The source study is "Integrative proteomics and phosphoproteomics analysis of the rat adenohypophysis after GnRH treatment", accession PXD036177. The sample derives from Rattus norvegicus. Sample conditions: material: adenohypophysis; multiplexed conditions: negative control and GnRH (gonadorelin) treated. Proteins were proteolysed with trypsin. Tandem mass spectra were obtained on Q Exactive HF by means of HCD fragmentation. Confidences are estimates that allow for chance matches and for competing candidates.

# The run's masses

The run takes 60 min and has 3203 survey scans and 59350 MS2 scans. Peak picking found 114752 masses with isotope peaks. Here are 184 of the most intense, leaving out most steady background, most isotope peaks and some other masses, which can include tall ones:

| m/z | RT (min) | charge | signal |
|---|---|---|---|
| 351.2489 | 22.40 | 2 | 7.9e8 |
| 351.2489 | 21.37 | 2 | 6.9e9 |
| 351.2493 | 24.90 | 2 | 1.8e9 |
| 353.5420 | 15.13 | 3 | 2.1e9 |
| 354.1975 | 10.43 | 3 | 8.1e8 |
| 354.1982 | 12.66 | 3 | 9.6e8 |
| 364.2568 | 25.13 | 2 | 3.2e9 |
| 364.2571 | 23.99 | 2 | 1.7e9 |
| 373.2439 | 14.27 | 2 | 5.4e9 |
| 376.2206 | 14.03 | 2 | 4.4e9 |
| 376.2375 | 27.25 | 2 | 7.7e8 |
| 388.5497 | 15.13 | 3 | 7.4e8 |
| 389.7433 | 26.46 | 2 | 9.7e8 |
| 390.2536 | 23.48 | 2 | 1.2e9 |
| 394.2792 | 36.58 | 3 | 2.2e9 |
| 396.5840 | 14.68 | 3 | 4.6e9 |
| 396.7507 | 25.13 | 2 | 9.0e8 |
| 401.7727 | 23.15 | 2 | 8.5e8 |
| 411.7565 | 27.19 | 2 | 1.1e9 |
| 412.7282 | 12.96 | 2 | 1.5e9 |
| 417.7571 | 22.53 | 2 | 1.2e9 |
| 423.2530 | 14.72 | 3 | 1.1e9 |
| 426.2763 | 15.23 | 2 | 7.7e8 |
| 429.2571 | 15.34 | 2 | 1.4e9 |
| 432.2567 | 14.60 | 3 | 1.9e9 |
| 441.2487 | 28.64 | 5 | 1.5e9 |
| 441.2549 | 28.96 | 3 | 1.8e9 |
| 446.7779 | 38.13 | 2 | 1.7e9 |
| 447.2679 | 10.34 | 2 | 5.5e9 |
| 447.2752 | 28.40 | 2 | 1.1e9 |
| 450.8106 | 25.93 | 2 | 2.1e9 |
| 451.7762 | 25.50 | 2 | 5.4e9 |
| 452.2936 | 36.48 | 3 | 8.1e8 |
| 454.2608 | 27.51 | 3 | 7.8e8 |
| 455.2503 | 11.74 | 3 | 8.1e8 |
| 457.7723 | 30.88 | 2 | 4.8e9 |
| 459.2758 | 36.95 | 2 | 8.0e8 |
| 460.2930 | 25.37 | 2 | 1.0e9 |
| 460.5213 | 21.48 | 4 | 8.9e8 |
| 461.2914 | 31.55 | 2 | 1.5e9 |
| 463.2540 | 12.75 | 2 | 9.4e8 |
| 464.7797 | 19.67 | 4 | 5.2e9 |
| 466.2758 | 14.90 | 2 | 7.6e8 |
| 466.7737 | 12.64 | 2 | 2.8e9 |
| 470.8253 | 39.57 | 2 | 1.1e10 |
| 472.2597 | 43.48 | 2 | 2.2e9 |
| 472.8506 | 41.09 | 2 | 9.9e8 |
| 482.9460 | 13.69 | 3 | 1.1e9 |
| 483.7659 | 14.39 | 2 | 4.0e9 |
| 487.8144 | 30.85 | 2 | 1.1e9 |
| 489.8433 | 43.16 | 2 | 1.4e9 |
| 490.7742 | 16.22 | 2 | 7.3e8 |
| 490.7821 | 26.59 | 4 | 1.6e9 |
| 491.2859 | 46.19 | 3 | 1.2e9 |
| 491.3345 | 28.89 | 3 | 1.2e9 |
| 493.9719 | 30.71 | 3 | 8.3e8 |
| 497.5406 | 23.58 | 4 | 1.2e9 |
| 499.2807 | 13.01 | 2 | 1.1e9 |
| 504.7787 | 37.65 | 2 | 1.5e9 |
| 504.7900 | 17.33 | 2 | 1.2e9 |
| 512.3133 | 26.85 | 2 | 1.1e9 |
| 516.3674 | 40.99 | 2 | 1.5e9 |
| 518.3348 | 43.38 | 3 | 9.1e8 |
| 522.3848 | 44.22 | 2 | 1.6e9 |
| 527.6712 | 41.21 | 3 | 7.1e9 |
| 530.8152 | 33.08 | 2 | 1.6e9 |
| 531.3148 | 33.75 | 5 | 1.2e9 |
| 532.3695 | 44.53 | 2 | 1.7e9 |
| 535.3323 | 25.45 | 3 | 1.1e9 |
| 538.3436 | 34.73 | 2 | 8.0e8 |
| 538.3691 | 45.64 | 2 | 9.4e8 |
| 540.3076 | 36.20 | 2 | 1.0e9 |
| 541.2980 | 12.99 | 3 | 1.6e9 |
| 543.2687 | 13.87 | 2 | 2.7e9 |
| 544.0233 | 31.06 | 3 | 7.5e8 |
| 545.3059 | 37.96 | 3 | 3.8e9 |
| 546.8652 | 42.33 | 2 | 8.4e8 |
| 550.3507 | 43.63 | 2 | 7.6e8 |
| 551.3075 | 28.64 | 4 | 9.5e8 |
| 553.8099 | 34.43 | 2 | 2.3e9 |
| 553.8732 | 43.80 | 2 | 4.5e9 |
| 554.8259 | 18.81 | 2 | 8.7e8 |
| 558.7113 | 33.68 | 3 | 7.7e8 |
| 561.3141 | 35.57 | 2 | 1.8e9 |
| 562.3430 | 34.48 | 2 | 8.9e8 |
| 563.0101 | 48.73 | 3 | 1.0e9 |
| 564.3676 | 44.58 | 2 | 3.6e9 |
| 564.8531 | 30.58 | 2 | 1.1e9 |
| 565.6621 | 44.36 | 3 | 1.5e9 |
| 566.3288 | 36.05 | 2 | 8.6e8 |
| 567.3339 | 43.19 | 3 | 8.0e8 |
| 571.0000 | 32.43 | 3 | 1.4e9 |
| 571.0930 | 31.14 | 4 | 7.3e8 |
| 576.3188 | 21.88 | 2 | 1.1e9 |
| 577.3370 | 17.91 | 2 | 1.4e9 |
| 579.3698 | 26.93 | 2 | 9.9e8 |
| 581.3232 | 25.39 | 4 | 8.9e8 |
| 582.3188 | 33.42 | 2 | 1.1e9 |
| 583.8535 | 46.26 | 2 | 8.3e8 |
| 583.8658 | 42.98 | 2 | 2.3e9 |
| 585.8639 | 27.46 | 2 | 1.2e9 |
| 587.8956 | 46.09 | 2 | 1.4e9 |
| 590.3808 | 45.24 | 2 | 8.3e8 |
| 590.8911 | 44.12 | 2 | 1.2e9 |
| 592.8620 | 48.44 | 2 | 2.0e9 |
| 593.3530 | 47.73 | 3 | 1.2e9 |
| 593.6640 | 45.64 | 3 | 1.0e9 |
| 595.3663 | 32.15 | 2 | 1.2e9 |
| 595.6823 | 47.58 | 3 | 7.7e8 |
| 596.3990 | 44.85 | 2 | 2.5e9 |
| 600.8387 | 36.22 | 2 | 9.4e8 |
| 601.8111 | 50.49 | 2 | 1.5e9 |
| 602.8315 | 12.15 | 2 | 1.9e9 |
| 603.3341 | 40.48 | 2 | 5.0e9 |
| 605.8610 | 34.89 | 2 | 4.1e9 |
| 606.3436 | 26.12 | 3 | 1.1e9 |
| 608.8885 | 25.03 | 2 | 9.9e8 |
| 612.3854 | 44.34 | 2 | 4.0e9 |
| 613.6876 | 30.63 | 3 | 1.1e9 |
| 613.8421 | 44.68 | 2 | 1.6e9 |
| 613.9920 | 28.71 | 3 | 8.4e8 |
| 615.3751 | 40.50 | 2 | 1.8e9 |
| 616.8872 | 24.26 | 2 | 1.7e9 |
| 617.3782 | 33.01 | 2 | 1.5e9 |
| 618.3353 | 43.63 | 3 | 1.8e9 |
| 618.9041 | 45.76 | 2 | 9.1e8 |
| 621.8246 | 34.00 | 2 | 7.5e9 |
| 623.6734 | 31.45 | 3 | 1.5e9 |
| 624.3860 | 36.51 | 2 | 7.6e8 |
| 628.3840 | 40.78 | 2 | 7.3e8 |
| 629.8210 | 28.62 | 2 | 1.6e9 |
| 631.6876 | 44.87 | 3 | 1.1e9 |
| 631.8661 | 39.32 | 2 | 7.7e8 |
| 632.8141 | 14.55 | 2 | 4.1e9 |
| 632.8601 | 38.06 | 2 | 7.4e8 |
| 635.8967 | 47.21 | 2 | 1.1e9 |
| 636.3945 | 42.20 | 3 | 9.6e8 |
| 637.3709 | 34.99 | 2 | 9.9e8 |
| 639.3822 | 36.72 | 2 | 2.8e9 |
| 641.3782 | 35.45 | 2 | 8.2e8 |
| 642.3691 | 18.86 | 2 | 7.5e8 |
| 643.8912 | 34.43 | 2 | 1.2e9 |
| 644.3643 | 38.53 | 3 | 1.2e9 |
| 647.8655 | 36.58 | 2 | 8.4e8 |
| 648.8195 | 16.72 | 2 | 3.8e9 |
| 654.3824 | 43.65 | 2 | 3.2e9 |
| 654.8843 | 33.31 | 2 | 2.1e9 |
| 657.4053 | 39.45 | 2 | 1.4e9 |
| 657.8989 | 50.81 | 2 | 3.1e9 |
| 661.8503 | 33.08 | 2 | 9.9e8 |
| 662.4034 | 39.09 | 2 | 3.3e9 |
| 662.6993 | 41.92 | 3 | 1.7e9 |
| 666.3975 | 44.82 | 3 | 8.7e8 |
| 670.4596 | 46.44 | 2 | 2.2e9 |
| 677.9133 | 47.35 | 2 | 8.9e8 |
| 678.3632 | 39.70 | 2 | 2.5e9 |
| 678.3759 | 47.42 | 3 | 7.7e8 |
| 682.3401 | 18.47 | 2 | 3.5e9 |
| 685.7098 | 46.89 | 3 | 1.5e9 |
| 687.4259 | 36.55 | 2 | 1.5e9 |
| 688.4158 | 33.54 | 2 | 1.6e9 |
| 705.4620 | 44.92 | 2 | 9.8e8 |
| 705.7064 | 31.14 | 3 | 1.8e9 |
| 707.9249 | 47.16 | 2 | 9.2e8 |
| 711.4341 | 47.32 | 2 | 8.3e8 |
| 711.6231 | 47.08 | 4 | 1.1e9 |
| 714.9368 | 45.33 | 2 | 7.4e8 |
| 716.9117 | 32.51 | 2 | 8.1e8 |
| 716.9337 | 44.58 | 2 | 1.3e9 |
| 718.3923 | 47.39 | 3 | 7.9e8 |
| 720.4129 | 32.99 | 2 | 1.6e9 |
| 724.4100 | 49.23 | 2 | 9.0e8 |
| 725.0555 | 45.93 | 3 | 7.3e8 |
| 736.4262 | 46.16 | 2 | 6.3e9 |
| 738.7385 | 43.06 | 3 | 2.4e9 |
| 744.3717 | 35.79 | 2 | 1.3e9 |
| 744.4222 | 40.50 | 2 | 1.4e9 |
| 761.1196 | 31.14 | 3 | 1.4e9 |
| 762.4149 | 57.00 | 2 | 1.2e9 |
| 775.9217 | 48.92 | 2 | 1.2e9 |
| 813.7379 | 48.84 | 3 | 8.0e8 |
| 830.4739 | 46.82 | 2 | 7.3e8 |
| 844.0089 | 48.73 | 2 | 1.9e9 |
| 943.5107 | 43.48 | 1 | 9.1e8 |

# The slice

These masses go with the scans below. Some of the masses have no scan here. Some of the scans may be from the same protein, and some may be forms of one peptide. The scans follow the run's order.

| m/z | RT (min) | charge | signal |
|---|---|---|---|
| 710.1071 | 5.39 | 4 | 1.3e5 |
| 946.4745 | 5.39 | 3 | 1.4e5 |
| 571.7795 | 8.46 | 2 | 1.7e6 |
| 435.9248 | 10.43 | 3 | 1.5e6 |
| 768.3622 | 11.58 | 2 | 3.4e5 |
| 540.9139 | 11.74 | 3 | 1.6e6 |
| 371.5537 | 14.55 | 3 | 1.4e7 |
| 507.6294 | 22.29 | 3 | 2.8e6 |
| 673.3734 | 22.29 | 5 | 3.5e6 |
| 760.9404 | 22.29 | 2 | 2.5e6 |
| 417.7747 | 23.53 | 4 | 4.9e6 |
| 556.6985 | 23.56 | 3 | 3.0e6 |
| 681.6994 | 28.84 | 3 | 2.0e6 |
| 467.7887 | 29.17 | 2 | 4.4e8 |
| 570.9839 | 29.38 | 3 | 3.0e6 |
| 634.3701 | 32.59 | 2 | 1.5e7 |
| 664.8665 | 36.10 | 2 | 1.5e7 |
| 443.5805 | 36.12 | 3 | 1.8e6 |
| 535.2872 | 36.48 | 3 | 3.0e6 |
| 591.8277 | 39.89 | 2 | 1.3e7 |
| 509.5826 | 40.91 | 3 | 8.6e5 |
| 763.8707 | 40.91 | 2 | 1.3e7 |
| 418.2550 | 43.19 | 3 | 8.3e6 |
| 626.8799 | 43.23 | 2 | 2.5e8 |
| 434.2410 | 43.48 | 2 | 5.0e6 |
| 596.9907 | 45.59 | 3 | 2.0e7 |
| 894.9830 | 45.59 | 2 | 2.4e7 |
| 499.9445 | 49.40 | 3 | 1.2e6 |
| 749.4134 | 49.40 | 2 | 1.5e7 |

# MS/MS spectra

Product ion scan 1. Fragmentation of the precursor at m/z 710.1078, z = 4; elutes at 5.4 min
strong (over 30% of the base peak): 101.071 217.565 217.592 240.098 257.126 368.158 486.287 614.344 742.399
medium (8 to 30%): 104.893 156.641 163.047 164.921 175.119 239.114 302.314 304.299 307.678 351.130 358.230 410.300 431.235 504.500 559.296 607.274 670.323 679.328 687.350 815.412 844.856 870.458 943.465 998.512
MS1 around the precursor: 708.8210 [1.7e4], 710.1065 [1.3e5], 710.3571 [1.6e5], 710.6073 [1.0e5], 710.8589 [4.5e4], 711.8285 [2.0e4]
Call: [TMT6plex]-QQQQQQQQQQQQQQQQQQQR
Estimated probability: 99%
Alternative assignments: none
Peaks accounted for:
imm. Q	101.071
y(1)	175.119
b(1)	358.230
y(3)	431.235
b(2)	486.287
y(4)	559.296
b(3)	614.344
y(5)-NH3	670.323
y(5)	687.350
b(4)	742.399
y(6)	815.412
b(5)	870.458
y(7)	943.465
b(6)	998.512

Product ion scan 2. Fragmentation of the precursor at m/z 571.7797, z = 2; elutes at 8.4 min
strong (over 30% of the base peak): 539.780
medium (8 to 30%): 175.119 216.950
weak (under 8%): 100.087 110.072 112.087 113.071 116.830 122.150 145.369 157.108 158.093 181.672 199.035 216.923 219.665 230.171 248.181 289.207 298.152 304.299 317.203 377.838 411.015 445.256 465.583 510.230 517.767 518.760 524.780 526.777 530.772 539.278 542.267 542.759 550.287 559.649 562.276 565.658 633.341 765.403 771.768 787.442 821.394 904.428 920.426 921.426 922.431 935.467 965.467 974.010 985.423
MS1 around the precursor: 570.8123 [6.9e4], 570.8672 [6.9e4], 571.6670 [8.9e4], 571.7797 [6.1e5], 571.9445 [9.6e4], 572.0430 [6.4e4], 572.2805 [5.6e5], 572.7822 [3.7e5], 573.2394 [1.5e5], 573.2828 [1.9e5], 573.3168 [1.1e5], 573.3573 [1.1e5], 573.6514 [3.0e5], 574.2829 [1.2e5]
Call: [TMT6plex]-SQTSMGM[Oxidation]R
Estimated probability: 65%
Alternative assignments: [TMT6plex]-SQTSM[Oxidation]GMR (confidence 20%)
Localization is not certain.
Peaks accounted for (top candidate):
imm. R-NH3	112.087
y(1)-H2O	157.108
y(1)-NH3	158.093
y(1)	175.119
intact tag	230.171
a(1)	289.207
b(1)	317.203
b(2)	445.256
parent-CH4SO^2	539.780
b(4)	633.341
b(6)	821.394

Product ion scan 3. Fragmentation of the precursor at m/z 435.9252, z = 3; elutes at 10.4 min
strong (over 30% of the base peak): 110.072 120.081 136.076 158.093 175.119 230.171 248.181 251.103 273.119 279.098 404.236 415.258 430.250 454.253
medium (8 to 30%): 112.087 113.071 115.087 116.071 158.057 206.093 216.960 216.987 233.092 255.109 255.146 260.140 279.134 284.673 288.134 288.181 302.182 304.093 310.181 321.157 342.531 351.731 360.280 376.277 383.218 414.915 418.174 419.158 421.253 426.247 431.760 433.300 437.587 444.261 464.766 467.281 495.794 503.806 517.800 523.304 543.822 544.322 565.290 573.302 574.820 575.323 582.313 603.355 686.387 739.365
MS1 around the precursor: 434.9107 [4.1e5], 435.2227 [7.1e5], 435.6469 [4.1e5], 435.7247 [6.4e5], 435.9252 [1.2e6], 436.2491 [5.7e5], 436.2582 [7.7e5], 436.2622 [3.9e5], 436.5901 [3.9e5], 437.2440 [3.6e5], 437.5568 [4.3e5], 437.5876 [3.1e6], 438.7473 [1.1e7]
Call: [TMT6plex]-RPHLEATPR
Estimated probability: 99%
Alternative assignments: none
Peaks accounted for:
imm. H	110.072
imm. R-NH3	112.087
y(1)-NH3	158.093
y(1)	175.119
intact tag	230.171
y(2)-NH3	255.146
b(3)-NH3^2	302.182
y(4)-H2O	426.247
parent-NH3^3	430.250
b(5)^2	431.760
y(4)	444.261
b(6)^2	467.281
b(7)^2	517.800
y(5)	573.302
b(3)-NH3	603.355
y(6)	686.387

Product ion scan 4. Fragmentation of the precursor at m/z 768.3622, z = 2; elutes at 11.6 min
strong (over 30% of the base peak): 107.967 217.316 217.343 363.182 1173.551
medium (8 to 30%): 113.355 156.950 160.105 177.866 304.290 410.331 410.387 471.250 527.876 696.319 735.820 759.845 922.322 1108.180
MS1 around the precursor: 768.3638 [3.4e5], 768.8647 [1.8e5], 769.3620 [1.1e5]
Call: unknown

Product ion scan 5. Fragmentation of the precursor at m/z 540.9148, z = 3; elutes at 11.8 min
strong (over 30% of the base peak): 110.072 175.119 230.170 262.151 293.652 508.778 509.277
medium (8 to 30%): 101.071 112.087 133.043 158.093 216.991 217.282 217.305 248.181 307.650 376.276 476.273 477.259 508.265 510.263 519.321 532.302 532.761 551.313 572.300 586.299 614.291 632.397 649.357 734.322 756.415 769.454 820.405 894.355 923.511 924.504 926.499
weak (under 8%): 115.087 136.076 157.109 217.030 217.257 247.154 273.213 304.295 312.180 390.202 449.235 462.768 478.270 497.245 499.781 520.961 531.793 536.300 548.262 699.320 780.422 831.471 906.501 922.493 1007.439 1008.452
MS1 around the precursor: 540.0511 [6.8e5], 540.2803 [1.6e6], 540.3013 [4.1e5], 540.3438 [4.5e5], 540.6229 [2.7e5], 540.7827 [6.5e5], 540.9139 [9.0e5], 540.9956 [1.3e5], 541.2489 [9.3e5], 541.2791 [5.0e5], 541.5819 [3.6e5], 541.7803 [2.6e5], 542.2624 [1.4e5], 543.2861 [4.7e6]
Call: [TMT6plex]-C[Carbamidomethyl]SHLC[Carbamidomethyl]GENC[Carbamidomethyl]VR
Estimated probability: 85%
Alternative assignments: none
Peaks accounted for:
imm. H	110.072
imm. R-NH3	112.087
imm. C(cam)	133.043
y(1)-H2O	157.109
y(1)-NH3	158.093
y(1)	175.119
intact tag	230.170
b(3)^2	307.650
b(1)	390.202
a(2)	449.235
y(4)	548.262
a(3)	586.299
b(3)	614.291
y(6)	734.322
y(7)	894.355
y(8)	1007.439

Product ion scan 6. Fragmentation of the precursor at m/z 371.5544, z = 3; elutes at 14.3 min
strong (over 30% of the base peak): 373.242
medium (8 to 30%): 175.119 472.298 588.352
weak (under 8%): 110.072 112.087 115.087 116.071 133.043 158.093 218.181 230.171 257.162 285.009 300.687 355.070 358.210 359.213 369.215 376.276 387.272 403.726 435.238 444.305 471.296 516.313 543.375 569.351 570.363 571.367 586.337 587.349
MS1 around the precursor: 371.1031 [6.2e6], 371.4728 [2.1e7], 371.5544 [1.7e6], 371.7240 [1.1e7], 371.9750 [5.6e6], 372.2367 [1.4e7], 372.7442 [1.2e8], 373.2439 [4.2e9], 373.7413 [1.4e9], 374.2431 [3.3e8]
Call: [TMT6plex]-TLPM[Oxidation]HLR
Estimated probability: 90%
Alternative assignments: none
Peaks accounted for:
imm. H	110.072
imm. R-NH3	112.087
y(1)-NH3	158.093
y(1)	175.119
intact tag	230.171
b(2)	444.305

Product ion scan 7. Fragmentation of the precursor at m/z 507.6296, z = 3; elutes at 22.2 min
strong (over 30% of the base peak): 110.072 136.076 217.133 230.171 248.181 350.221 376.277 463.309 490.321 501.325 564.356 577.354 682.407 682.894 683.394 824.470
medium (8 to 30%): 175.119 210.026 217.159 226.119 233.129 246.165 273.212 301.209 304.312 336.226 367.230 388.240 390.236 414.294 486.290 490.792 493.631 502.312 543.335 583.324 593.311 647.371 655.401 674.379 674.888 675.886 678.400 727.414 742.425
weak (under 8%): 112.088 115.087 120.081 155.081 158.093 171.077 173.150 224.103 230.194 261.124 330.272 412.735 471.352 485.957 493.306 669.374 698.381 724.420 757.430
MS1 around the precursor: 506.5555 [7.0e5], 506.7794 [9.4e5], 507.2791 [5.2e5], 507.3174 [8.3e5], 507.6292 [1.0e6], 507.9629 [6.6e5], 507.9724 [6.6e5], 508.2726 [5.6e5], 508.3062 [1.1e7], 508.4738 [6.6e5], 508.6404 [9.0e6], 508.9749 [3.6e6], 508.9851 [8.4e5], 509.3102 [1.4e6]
Call: [TMT6plex]-SALPGSTTSNK[TMT6plex]
Estimated probability: 98%
Alternative assignments: none
Peaks accounted for:
intact tag	230.171
y(1)	376.277
b(2)	388.240
y(2)	490.321
b(3)	501.325
y(3)	577.354
b(5)	655.401
y(4)	678.400
b(6)-H2O	724.420
b(6)	742.425

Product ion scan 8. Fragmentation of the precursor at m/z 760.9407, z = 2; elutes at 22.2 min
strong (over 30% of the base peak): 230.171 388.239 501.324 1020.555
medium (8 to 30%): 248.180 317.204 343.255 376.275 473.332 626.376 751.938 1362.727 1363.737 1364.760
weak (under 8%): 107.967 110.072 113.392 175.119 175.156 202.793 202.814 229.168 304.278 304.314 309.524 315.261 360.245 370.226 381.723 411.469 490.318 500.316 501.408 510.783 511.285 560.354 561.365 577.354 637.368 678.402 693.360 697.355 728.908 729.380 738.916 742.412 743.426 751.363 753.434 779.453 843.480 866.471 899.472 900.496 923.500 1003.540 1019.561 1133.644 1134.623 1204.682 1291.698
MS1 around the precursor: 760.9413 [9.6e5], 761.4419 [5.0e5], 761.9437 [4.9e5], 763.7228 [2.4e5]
The same neutral mass as scan 7, in a different charge state and at about the same time. Recurring here: that scan's b(2), b(3), y(1), y(2), y(3) and y(4).
Call: [TMT6plex]-SALPGSTTSNK[TMT6plex]
Estimated probability: 99%
Alternative assignments: none
Peaks accounted for:
intact tag	230.171
b(1)	317.204
a(2)	360.245
b(2)-H2O	370.226
y(1)	376.275
b(2)	388.239
a(3)	473.332
y(2)	490.318
b(3)	501.324
y(8)^2	510.783
y(8)^2 isotope	511.285
y(3)	577.354
y(4)	678.402
parent-H2O^2	751.938
y(5)	779.453
b(7)	843.480
y(6)	866.471
y(7)	923.500
y(8)-NH3	1003.540
y(8)	1020.555
y(9)	1133.644
y(10)	1204.682

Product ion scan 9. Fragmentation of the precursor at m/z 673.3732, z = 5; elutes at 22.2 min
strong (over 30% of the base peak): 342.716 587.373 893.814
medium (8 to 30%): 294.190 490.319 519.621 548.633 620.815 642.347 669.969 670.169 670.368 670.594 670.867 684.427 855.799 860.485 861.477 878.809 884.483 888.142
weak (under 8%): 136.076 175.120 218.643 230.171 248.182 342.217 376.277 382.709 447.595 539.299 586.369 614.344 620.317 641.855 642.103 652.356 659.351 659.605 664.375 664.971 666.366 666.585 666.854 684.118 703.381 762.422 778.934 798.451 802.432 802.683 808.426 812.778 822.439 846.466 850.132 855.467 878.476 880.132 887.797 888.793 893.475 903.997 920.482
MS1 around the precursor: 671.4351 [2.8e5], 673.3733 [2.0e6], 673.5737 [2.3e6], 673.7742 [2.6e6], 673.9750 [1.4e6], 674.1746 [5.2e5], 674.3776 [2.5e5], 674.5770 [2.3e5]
Call: [TMT6plex]-RPNK[TMT6plex]QEESESPVERPLTENPPNK[TMT6plex]
Estimated probability: 90%
Alternative assignments: none
Peaks accounted for:
intact tag	230.171
y(3)^2	294.190
y(4)^2	342.716
y(1)	376.277
b(7)^3	447.595
y(2)	490.319
b(9)^3	519.621
b(10)^3	548.633
y(3)	587.373
parent-NH3^5	669.969
parent-NH3^5 isotope	670.169
parent-NH3^5 2nd isotope	670.368
y(4)	684.427
y(11)^2	762.422
b(9)^2	778.934
b(17)^3	812.778
b(10)^2	822.439
b(18)^3	855.799
y(13)^2	860.485
b(19)^3	893.814
y(14)^2	903.997

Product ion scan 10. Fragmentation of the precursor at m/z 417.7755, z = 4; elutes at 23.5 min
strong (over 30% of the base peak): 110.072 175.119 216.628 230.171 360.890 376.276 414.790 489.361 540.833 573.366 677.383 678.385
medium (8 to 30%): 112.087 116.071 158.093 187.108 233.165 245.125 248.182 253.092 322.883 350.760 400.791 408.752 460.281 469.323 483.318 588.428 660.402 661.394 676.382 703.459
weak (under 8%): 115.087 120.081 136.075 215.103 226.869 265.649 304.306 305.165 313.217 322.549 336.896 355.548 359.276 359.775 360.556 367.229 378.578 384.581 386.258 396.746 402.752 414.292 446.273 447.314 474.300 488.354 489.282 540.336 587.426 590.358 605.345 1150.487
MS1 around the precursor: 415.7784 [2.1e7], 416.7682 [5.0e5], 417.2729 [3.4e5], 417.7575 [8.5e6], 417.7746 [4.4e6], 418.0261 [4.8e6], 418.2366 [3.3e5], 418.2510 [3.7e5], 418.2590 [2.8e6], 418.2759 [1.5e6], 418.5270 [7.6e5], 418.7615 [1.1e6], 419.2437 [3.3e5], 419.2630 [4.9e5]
Call: [TMT6plex]-K[TMT6plex]LQHDVLK[TMT6plex]
Estimated probability: 99%
Alternative assignments: none
Peaks accounted for:
imm. H	110.072
int. DV-CO	187.108
int. DV	215.103
intact tag	230.171
int. HD	253.092
b(4)^3	322.549
b(2)^2	350.760
b(5)^3	360.890
y(1)	376.276
b(3)^2	414.790
b(4)^2	483.318
y(2)	489.361
b(5)^2	540.833
b(1)	587.426
y(3)	588.428
y(4)	703.459

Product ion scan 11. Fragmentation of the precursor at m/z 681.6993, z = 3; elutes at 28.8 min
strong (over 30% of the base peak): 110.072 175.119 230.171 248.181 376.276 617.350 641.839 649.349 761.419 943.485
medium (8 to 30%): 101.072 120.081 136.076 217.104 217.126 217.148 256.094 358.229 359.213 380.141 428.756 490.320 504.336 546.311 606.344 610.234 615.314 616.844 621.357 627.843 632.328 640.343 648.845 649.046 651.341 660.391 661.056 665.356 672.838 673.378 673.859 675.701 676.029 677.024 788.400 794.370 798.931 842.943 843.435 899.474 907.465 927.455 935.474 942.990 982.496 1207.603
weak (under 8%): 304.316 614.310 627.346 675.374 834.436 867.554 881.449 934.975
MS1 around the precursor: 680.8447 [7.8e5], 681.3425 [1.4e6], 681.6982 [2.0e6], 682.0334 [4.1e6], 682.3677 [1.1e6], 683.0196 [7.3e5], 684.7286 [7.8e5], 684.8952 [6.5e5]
Call: [TMT6plex]-EFQC[Carbamidomethyl]MK[TMT6plex]PC[Carbamidomethyl]QK[TMT6plex]
Estimated probability: 98%
Alternative assignments: none
Peaks accounted for:
imm. Q	101.072
imm. F	120.081
intact tag	230.171
b(1)	359.213
y(1)	376.276
y(2)	504.336
a(3)	606.344
y(6)-NH3^2	616.844
b(6)^2	641.839
parent-H2O^3	675.701
parent-NH3^3	676.029
y(4)	761.419
b(4)	794.370
y(9)-NH3^2	834.436
y(9)^2	842.943

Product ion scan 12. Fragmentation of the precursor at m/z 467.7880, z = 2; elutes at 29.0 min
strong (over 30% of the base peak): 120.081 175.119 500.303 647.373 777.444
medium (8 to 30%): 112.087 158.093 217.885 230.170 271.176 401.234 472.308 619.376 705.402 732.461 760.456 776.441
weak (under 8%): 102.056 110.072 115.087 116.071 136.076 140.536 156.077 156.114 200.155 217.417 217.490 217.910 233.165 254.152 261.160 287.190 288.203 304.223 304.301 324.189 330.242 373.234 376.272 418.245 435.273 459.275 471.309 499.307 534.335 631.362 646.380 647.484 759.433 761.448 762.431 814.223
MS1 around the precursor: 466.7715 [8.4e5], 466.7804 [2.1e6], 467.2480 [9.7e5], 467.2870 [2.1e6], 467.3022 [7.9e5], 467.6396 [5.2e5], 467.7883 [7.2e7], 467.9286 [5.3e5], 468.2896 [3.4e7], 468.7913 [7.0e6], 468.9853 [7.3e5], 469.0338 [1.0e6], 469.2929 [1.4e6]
Call: not identified

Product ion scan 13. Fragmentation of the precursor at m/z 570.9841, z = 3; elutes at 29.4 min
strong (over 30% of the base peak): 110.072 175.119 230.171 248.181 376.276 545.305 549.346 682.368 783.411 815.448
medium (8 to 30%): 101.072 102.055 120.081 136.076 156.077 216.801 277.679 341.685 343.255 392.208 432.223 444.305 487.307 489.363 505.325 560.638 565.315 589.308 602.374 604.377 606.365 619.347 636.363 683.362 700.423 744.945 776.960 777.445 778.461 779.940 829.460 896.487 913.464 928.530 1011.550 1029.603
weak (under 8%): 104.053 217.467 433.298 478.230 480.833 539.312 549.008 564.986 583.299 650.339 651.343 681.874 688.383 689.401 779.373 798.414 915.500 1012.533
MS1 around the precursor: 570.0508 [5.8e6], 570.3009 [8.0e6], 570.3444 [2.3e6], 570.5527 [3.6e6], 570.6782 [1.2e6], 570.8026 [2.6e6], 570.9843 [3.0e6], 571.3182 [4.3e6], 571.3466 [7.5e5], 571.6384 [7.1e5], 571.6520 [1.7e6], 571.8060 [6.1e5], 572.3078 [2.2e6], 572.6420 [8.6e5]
Call: [TMT6plex]-LTQQDITHLQER
Estimated probability: 99%
Alternative assignments: none
Peaks accounted for:
imm. Q	101.072
imm. E	102.055
imm. H	110.072
y(1)	175.119
intact tag	230.171
y(5)^2	341.685
b(1)	343.255
y(6)^2	392.208
y(3)	432.223
b(2)	444.305
y(4)	545.305
parent-H2O^3	564.986
parent-NH3^3	565.315
y(5)	682.368
b(4)	700.423
y(6)	783.411
b(5)-NH3	798.414
b(5)	815.448
y(7)	896.487
b(6)	928.530

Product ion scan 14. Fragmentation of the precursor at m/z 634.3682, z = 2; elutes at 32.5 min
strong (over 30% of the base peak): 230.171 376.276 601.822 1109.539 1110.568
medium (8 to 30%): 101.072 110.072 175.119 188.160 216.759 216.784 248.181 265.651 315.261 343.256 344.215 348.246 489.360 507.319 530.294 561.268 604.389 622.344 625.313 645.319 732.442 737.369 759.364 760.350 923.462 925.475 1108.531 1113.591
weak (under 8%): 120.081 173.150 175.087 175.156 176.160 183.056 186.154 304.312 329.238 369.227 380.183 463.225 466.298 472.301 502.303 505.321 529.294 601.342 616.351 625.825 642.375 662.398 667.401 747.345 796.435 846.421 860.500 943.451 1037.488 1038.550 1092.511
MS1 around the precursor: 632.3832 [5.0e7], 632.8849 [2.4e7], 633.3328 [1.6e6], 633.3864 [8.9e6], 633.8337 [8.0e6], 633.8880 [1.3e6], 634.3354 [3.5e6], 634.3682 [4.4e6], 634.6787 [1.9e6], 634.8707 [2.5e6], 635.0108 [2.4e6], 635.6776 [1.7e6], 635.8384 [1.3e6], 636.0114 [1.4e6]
Call: [TMT6plex]-LEEGSFK[TMT6plex]
Estimated probability: 95%
Alternative assignments: none
Peaks accounted for:
imm. F	120.081
intact tag	230.171
a(1)	315.261
b(1)	343.256
y(1)	376.276
b(2)	472.301
b(3)	601.342
y(4)	667.401
y(5)	796.435
y(6)	925.475

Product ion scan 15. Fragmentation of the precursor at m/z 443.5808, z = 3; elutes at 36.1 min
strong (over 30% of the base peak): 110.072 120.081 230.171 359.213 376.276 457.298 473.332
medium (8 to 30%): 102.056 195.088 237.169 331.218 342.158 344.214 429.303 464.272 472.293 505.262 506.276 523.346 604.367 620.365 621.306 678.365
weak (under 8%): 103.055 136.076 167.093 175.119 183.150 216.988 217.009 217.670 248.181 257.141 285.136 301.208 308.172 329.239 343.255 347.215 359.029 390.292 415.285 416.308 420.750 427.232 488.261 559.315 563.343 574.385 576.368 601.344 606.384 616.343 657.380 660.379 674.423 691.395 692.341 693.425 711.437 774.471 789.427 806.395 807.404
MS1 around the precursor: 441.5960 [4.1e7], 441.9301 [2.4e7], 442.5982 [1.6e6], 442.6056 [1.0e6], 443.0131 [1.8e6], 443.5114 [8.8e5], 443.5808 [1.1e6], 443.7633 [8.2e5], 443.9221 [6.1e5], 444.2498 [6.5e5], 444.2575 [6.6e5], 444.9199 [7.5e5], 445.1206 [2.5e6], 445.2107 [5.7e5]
Call: [TMT6plex]-EFDANFK[TMT6plex]
Estimated probability: 99%
Alternative assignments: none
Peaks accounted for:
imm. E	102.056
imm. F	120.081
intact tag	230.171
a(1)	331.218
b(1)	359.213
y(1)	376.276
b(2)-H2O	488.261
b(2)	506.276
y(2)	523.346
y(3)-NH3	620.365
b(3)	621.306
y(4)-NH3	691.395
b(4)	692.341
b(5)	806.395

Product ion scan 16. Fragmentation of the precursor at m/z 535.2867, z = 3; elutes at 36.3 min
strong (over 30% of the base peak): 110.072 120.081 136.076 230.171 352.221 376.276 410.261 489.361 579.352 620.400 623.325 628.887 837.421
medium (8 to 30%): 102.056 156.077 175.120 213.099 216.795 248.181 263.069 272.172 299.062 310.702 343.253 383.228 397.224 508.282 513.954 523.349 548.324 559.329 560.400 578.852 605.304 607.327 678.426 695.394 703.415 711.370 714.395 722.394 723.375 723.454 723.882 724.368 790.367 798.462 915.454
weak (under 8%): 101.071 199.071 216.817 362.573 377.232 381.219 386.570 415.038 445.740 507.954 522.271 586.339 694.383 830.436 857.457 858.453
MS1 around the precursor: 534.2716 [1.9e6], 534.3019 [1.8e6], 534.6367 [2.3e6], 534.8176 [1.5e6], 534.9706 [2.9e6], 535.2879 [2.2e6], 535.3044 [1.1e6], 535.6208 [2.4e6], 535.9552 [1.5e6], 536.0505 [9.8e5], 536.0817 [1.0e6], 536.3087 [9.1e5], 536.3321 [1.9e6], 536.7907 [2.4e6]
Call: [TMT6plex]-EYTVDM[Oxidation]PFK[TMT6plex]
Estimated probability: 99%
Alternative assignments: none
Peaks accounted for:
imm. E	102.056
imm. F	120.081
imm. Y	136.076
intact tag	230.171
y(3)^2	310.702
y(1)	376.276
parent-CH4SO^3	513.954
y(2)	523.349
y(3)	620.400
b(3)	623.325
b(4)	722.394
b(5)	837.421

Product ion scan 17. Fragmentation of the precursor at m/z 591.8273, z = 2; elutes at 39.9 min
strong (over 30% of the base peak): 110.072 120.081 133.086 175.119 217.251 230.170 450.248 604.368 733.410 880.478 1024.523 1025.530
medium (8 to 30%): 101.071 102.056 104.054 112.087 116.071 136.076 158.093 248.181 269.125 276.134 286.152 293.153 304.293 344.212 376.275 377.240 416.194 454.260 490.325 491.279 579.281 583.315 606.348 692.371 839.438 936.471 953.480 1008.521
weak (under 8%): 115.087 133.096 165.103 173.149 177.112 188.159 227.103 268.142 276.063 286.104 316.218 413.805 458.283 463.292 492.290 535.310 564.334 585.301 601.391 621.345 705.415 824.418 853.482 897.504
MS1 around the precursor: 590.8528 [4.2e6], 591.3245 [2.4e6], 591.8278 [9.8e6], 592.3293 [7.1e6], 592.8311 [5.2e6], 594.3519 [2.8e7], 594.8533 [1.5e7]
Call: [TMT6plex]-NFLEFQR
Estimated probability: 99%
Alternative assignments: none
Peaks accounted for:
imm. Q	101.071
imm. E	102.056
imm. R-NH3	112.087
imm. F	120.081
y(1)-NH3	158.093
y(1)	175.119
intact tag	230.170
int. FQ	276.134
y(2)-NH3	286.152
a(1)	316.218
b(1)	344.212
y(3)	450.248
a(2)	463.292
b(2)	491.279
y(4)	579.281
parent-NH3^2	583.315
b(3)	604.368
y(5)	692.371
a(4)	705.415
b(4)	733.410
y(6)	839.438
b(5)	880.478
b(6)	1008.521

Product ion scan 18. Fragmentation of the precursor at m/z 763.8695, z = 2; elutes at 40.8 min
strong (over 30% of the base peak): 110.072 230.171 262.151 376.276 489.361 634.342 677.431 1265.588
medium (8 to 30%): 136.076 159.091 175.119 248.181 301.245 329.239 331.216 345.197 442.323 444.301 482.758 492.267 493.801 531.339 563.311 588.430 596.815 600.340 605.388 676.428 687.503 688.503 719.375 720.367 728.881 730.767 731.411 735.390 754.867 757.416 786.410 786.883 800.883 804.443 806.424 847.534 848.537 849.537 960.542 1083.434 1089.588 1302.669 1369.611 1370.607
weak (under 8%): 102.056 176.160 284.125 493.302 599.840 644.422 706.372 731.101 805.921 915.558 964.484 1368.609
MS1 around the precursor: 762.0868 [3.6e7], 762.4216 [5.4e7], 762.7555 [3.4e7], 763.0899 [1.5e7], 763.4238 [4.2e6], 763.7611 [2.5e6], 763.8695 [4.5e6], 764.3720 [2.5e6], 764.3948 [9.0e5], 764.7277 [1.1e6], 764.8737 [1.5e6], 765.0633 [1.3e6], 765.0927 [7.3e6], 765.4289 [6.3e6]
Call: [TMT6plex]-TISLC[Carbamidomethyl]C[Carbamidomethyl]WDSR
Estimated probability: 99%
Alternative assignments: none
Peaks accounted for:
imm. W	159.091
y(1)	175.119
intact tag	230.171
y(2)	262.151
b(1)	331.216
b(2)	444.301
b(3)	531.339
b(4)	644.422
parent-H2O^2	754.867
b(5)	804.443
b(6)	964.484
y(8)	1083.434
b(8)	1265.588

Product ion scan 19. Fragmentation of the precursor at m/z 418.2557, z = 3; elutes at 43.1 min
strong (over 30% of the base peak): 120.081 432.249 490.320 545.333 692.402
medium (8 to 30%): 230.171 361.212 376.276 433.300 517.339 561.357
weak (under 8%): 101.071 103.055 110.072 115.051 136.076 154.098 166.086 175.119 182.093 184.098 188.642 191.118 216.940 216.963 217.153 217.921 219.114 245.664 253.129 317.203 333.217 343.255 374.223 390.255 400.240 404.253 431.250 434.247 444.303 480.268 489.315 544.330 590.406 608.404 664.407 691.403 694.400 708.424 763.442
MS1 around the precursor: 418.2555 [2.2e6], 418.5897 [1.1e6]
Call: [TMT6plex]-MALFAGGK[TMT6plex]
Estimated probability: 99%
Alternative assignments: none
Peaks accounted for:
int. GG	115.051
imm. F	120.081
y(1)^2	188.642
int. FA-CO	191.118
y(2)^2	217.153
int. FA	219.114
intact tag	230.171
y(3)^2	245.664
a(1)	333.217
b(1)	361.212
y(1)	376.276
a(2)	404.253
b(2)	432.249
y(2)	433.300
y(3)	490.320
a(3)	517.339
y(4)-NH3	544.330
b(3)	545.333
y(4)	561.357
a(4)	664.407
y(5)-NH3	691.403
b(4)	692.402
y(5)	708.424
b(5)	763.442

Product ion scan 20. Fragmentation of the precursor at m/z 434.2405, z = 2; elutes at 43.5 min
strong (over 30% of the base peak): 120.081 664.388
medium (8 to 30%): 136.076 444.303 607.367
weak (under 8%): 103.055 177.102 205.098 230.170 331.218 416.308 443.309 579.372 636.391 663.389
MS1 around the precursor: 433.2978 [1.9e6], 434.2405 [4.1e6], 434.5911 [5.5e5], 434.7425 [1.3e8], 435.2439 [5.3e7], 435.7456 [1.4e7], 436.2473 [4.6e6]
Call: unknown

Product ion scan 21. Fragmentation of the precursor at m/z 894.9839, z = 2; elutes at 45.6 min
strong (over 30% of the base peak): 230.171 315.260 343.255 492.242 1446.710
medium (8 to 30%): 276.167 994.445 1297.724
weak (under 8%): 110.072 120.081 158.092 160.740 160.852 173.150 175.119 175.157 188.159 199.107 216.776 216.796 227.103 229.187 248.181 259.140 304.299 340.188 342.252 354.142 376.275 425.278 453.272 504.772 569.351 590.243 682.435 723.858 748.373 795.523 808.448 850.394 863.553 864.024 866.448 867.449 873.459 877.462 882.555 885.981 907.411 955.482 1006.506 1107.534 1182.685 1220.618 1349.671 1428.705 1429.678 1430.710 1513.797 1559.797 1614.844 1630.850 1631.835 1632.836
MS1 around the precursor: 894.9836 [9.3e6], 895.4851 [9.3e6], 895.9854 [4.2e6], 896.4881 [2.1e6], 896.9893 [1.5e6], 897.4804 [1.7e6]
Call: [TMT6plex]-IPELLSGGSVDSETR
Estimated probability: 99%
Alternative assignments: none
Peaks accounted for:
y(1)-NH3	158.092
y(1)	175.119
int. PE-CO	199.107
int. PE	227.103
intact tag	230.171
y(2)-NH3	259.140
y(2)	276.167
a(1)	315.260
int. PEL	340.188
b(1)	343.255
int. PELL	453.272
y(4)	492.242
b(3)	569.351
y(5)-NH3	590.243
b(4)	682.435
y(14)^2	723.858
b(5)	795.523
y(8)	850.394
b(6)	882.555
parent-H2O^2	885.981
y(9)	907.411
y(10)	994.445
y(11)	1107.534
b(10)	1182.685
y(12)	1220.618
b(11)	1297.724
y(14)-H2O	1428.705
y(14)-NH3	1429.678
y(14)	1446.710
b(13)	1513.797
b(14)	1614.844

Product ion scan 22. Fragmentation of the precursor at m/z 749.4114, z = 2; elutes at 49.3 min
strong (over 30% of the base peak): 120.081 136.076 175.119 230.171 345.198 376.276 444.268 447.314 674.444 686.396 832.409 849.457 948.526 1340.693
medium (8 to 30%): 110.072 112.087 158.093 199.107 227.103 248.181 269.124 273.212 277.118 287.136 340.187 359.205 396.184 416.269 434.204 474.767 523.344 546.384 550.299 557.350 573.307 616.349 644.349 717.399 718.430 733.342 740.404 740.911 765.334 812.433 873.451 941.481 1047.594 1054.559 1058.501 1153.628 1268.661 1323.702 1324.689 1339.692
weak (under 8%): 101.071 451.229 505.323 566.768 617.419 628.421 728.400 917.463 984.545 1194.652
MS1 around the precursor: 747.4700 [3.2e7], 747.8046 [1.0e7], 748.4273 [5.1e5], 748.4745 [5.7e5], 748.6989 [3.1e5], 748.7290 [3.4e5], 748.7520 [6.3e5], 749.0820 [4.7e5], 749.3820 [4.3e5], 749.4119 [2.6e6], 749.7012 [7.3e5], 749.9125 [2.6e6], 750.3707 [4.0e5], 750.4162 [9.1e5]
Call: [TMT6plex]-DVLEYVVFER
Estimated probability: 99%
Alternative assignments: none
Peaks accounted for:
imm. R-NH3	112.087
imm. F	120.081
imm. Y	136.076
y(1)-NH3	158.093
y(1)	175.119
intact tag	230.171
int. FE	277.118
y(2)-NH3	287.136
b(1)	345.198
a(2)	416.269
y(3)-NH3	434.204
b(2)	444.268
y(3)	451.229
y(4)	550.299
b(3)	557.350
b(4)	686.396
parent-H2O^2	740.404
parent-H2O^2 isotope	740.911
y(6)	812.433
b(5)	849.457
y(7)	941.481
b(6)	948.526
b(7)	1047.594
y(8)	1054.559
y(9)	1153.628
b(9)	1323.702

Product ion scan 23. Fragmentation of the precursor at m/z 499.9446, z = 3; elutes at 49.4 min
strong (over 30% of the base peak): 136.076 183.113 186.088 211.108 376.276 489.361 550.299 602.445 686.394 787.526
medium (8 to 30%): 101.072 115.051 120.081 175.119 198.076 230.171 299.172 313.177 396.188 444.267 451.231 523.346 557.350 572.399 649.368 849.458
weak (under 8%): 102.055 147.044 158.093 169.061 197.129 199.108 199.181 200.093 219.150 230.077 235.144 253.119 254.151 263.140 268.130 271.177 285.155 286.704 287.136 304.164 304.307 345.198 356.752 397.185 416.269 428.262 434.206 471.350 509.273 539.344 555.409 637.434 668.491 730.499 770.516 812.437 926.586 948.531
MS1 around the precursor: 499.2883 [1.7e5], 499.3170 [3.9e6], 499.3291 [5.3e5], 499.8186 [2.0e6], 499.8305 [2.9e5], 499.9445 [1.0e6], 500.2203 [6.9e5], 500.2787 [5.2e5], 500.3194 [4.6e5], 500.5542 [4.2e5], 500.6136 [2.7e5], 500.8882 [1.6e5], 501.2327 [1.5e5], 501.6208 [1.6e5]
Same neutral mass as scan 22, in a different charge state and at about the same time. Recurring here: scan 22's b(3), b(4), b(5), b(6), y(1), y(3), y(4) and y(6).
Call: [TMT6plex]-DVLEYVVFER
Estimated probability: 99%
Alternative assignments: none
Peaks accounted for:
imm. E	102.055
imm. F	120.081
imm. Y	136.076
y(1)-NH3	158.093
y(1)	175.119
intact tag	230.171
y(2)-NH3	287.136
y(2)	304.164
b(1)	345.198
a(2)	416.269
y(3)-NH3	434.206
b(2)	444.267
y(3)	451.231
b(3)-H2O	539.344
y(4)	550.299
b(3)	557.350
y(5)	649.368
b(4)	686.394
y(6)	812.437
b(5)	849.458
b(6)	948.531

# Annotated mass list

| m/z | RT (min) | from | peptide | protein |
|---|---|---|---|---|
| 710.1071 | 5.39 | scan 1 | [TMT6plex]-QQQQQQQQQQQQQQQQQQQR | Tnrc6b (or a close relative) |
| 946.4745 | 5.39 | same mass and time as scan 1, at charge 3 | [TMT6plex]-QQQQQQQQQQQQQQQQQQQR | Tnrc6b (or a close relative) |
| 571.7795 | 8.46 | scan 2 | [TMT6plex]-SQTSMGM[Oxidation]R (site uncertain) | Micu1 |
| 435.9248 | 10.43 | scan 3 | [TMT6plex]-RPHLEATPR | Znfx1 |
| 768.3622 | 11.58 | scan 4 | unlabelled | - |
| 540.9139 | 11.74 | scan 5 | [TMT6plex]-C[Carbamidomethyl]SHLC[Carbamidomethyl]GENC[Carbamidomethyl]VR | Znfx1 |
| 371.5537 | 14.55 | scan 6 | [TMT6plex]-TLPM[Oxidation]HLR | Znfx1 |
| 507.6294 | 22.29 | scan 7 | [TMT6plex]-SALPGSTTSNK[TMT6plex] | Tnrc6b |
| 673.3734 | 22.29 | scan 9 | [TMT6plex]-RPNK[TMT6plex]QEESESPVERPLTENPPNK[TMT6plex] | Srpk1 |
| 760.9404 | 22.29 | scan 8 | [TMT6plex]-SALPGSTTSNK[TMT6plex] | Tnrc6b |
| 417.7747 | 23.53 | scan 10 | [TMT6plex]-K[TMT6plex]LQHDVLK[TMT6plex] | Micu1 |
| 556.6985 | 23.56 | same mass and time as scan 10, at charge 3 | [TMT6plex]-K[TMT6plex]LQHDVLK[TMT6plex] | Micu1 |
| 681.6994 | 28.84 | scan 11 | [TMT6plex]-EFQC[Carbamidomethyl]MK[TMT6plex]PC[Carbamidomethyl]QK[TMT6plex] | Znfx1 |
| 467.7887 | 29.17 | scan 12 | unlabelled | - |
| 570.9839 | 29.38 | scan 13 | [TMT6plex]-LTQQDITHLQER | Srpk1 |
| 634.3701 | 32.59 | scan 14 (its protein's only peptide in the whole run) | [TMT6plex]-LEEGSFK[TMT6plex] | Tceal1 (rests on one peptide) |
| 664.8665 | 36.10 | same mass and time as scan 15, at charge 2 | [TMT6plex]-EFDANFK[TMT6plex] | Mrpl45 |
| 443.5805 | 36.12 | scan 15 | [TMT6plex]-EFDANFK[TMT6plex] | Mrpl45 |
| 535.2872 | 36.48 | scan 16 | [TMT6plex]-EYTVDM[Oxidation]PFK[TMT6plex] | Serpinb9 |
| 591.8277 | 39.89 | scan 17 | [TMT6plex]-NFLEFQR | Micu1 |
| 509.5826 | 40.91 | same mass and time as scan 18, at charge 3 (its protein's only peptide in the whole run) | [TMT6plex]-TISLC[Carbamidomethyl]C[Carbamidomethyl]WDSR | Cstf1 (rests on one peptide) |
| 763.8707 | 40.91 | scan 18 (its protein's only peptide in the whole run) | [TMT6plex]-TISLC[Carbamidomethyl]C[Carbamidomethyl]WDSR | Cstf1 (rests on one peptide) |
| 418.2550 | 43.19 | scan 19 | [TMT6plex]-MALFAGGK[TMT6plex] | Tmed4 |
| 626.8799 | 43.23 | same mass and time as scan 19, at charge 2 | [TMT6plex]-MALFAGGK[TMT6plex] | Tmed4 |
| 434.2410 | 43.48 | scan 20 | unlabelled | - |
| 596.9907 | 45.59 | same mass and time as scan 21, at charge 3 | [TMT6plex]-IPELLSGGSVDSETR | Serpinb9 |
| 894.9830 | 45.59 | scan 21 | [TMT6plex]-IPELLSGGSVDSETR | Serpinb9 |
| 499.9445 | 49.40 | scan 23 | [TMT6plex]-DVLEYVVFER | Mrpl45 |
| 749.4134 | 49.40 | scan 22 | [TMT6plex]-DVLEYVVFER | Mrpl45 |

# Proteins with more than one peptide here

- Scans 1, 7 and 8: 2 peptides of Trinucleotide repeat containing adaptor 6B (Tnrc6b, A0A0G2K6R0). These scans cover residues 265-275 and 1352-1371 of its 1875 residues. 1 of the peptides could also come from a close relative.
- Scans 2, 10 and 17: 3 peptides of Calcium uptake protein 1, mitochondrial (Micu1, Q6P6Q9). These scans cover residues 254-261 and 297-311 of its 477 residues.
- Scans 3, 5, 6 and 11: 4 peptides of Zinc finger, NFX1-type containing 1 (Znfx1, A0ABK0LRY4). These scans cover residues 5-13, 699-705, 1320-1329 and 1391-1401 of its 1919 residues.
- Scans 9 and 13: 2 peptides of SRSF protein kinase 1 (Srpk1, A0A9K3Y6Q8). These scans cover residues 302-324 and 437-448 of its 655 residues.
- Scans 15, 22 and 23: 2 peptides of Large ribosomal subunit protein mL45 (Mrpl45, A0A8I5ZTB9). These scans cover residues 127-133 and 229-238 of its 308 residues.
- Scans 16 and 21: 2 peptides of Serpin family B member 9 (Serpinb9, A0A8I6A0T8). These scans cover residues 166-180 and 200-208 of its 396 residues.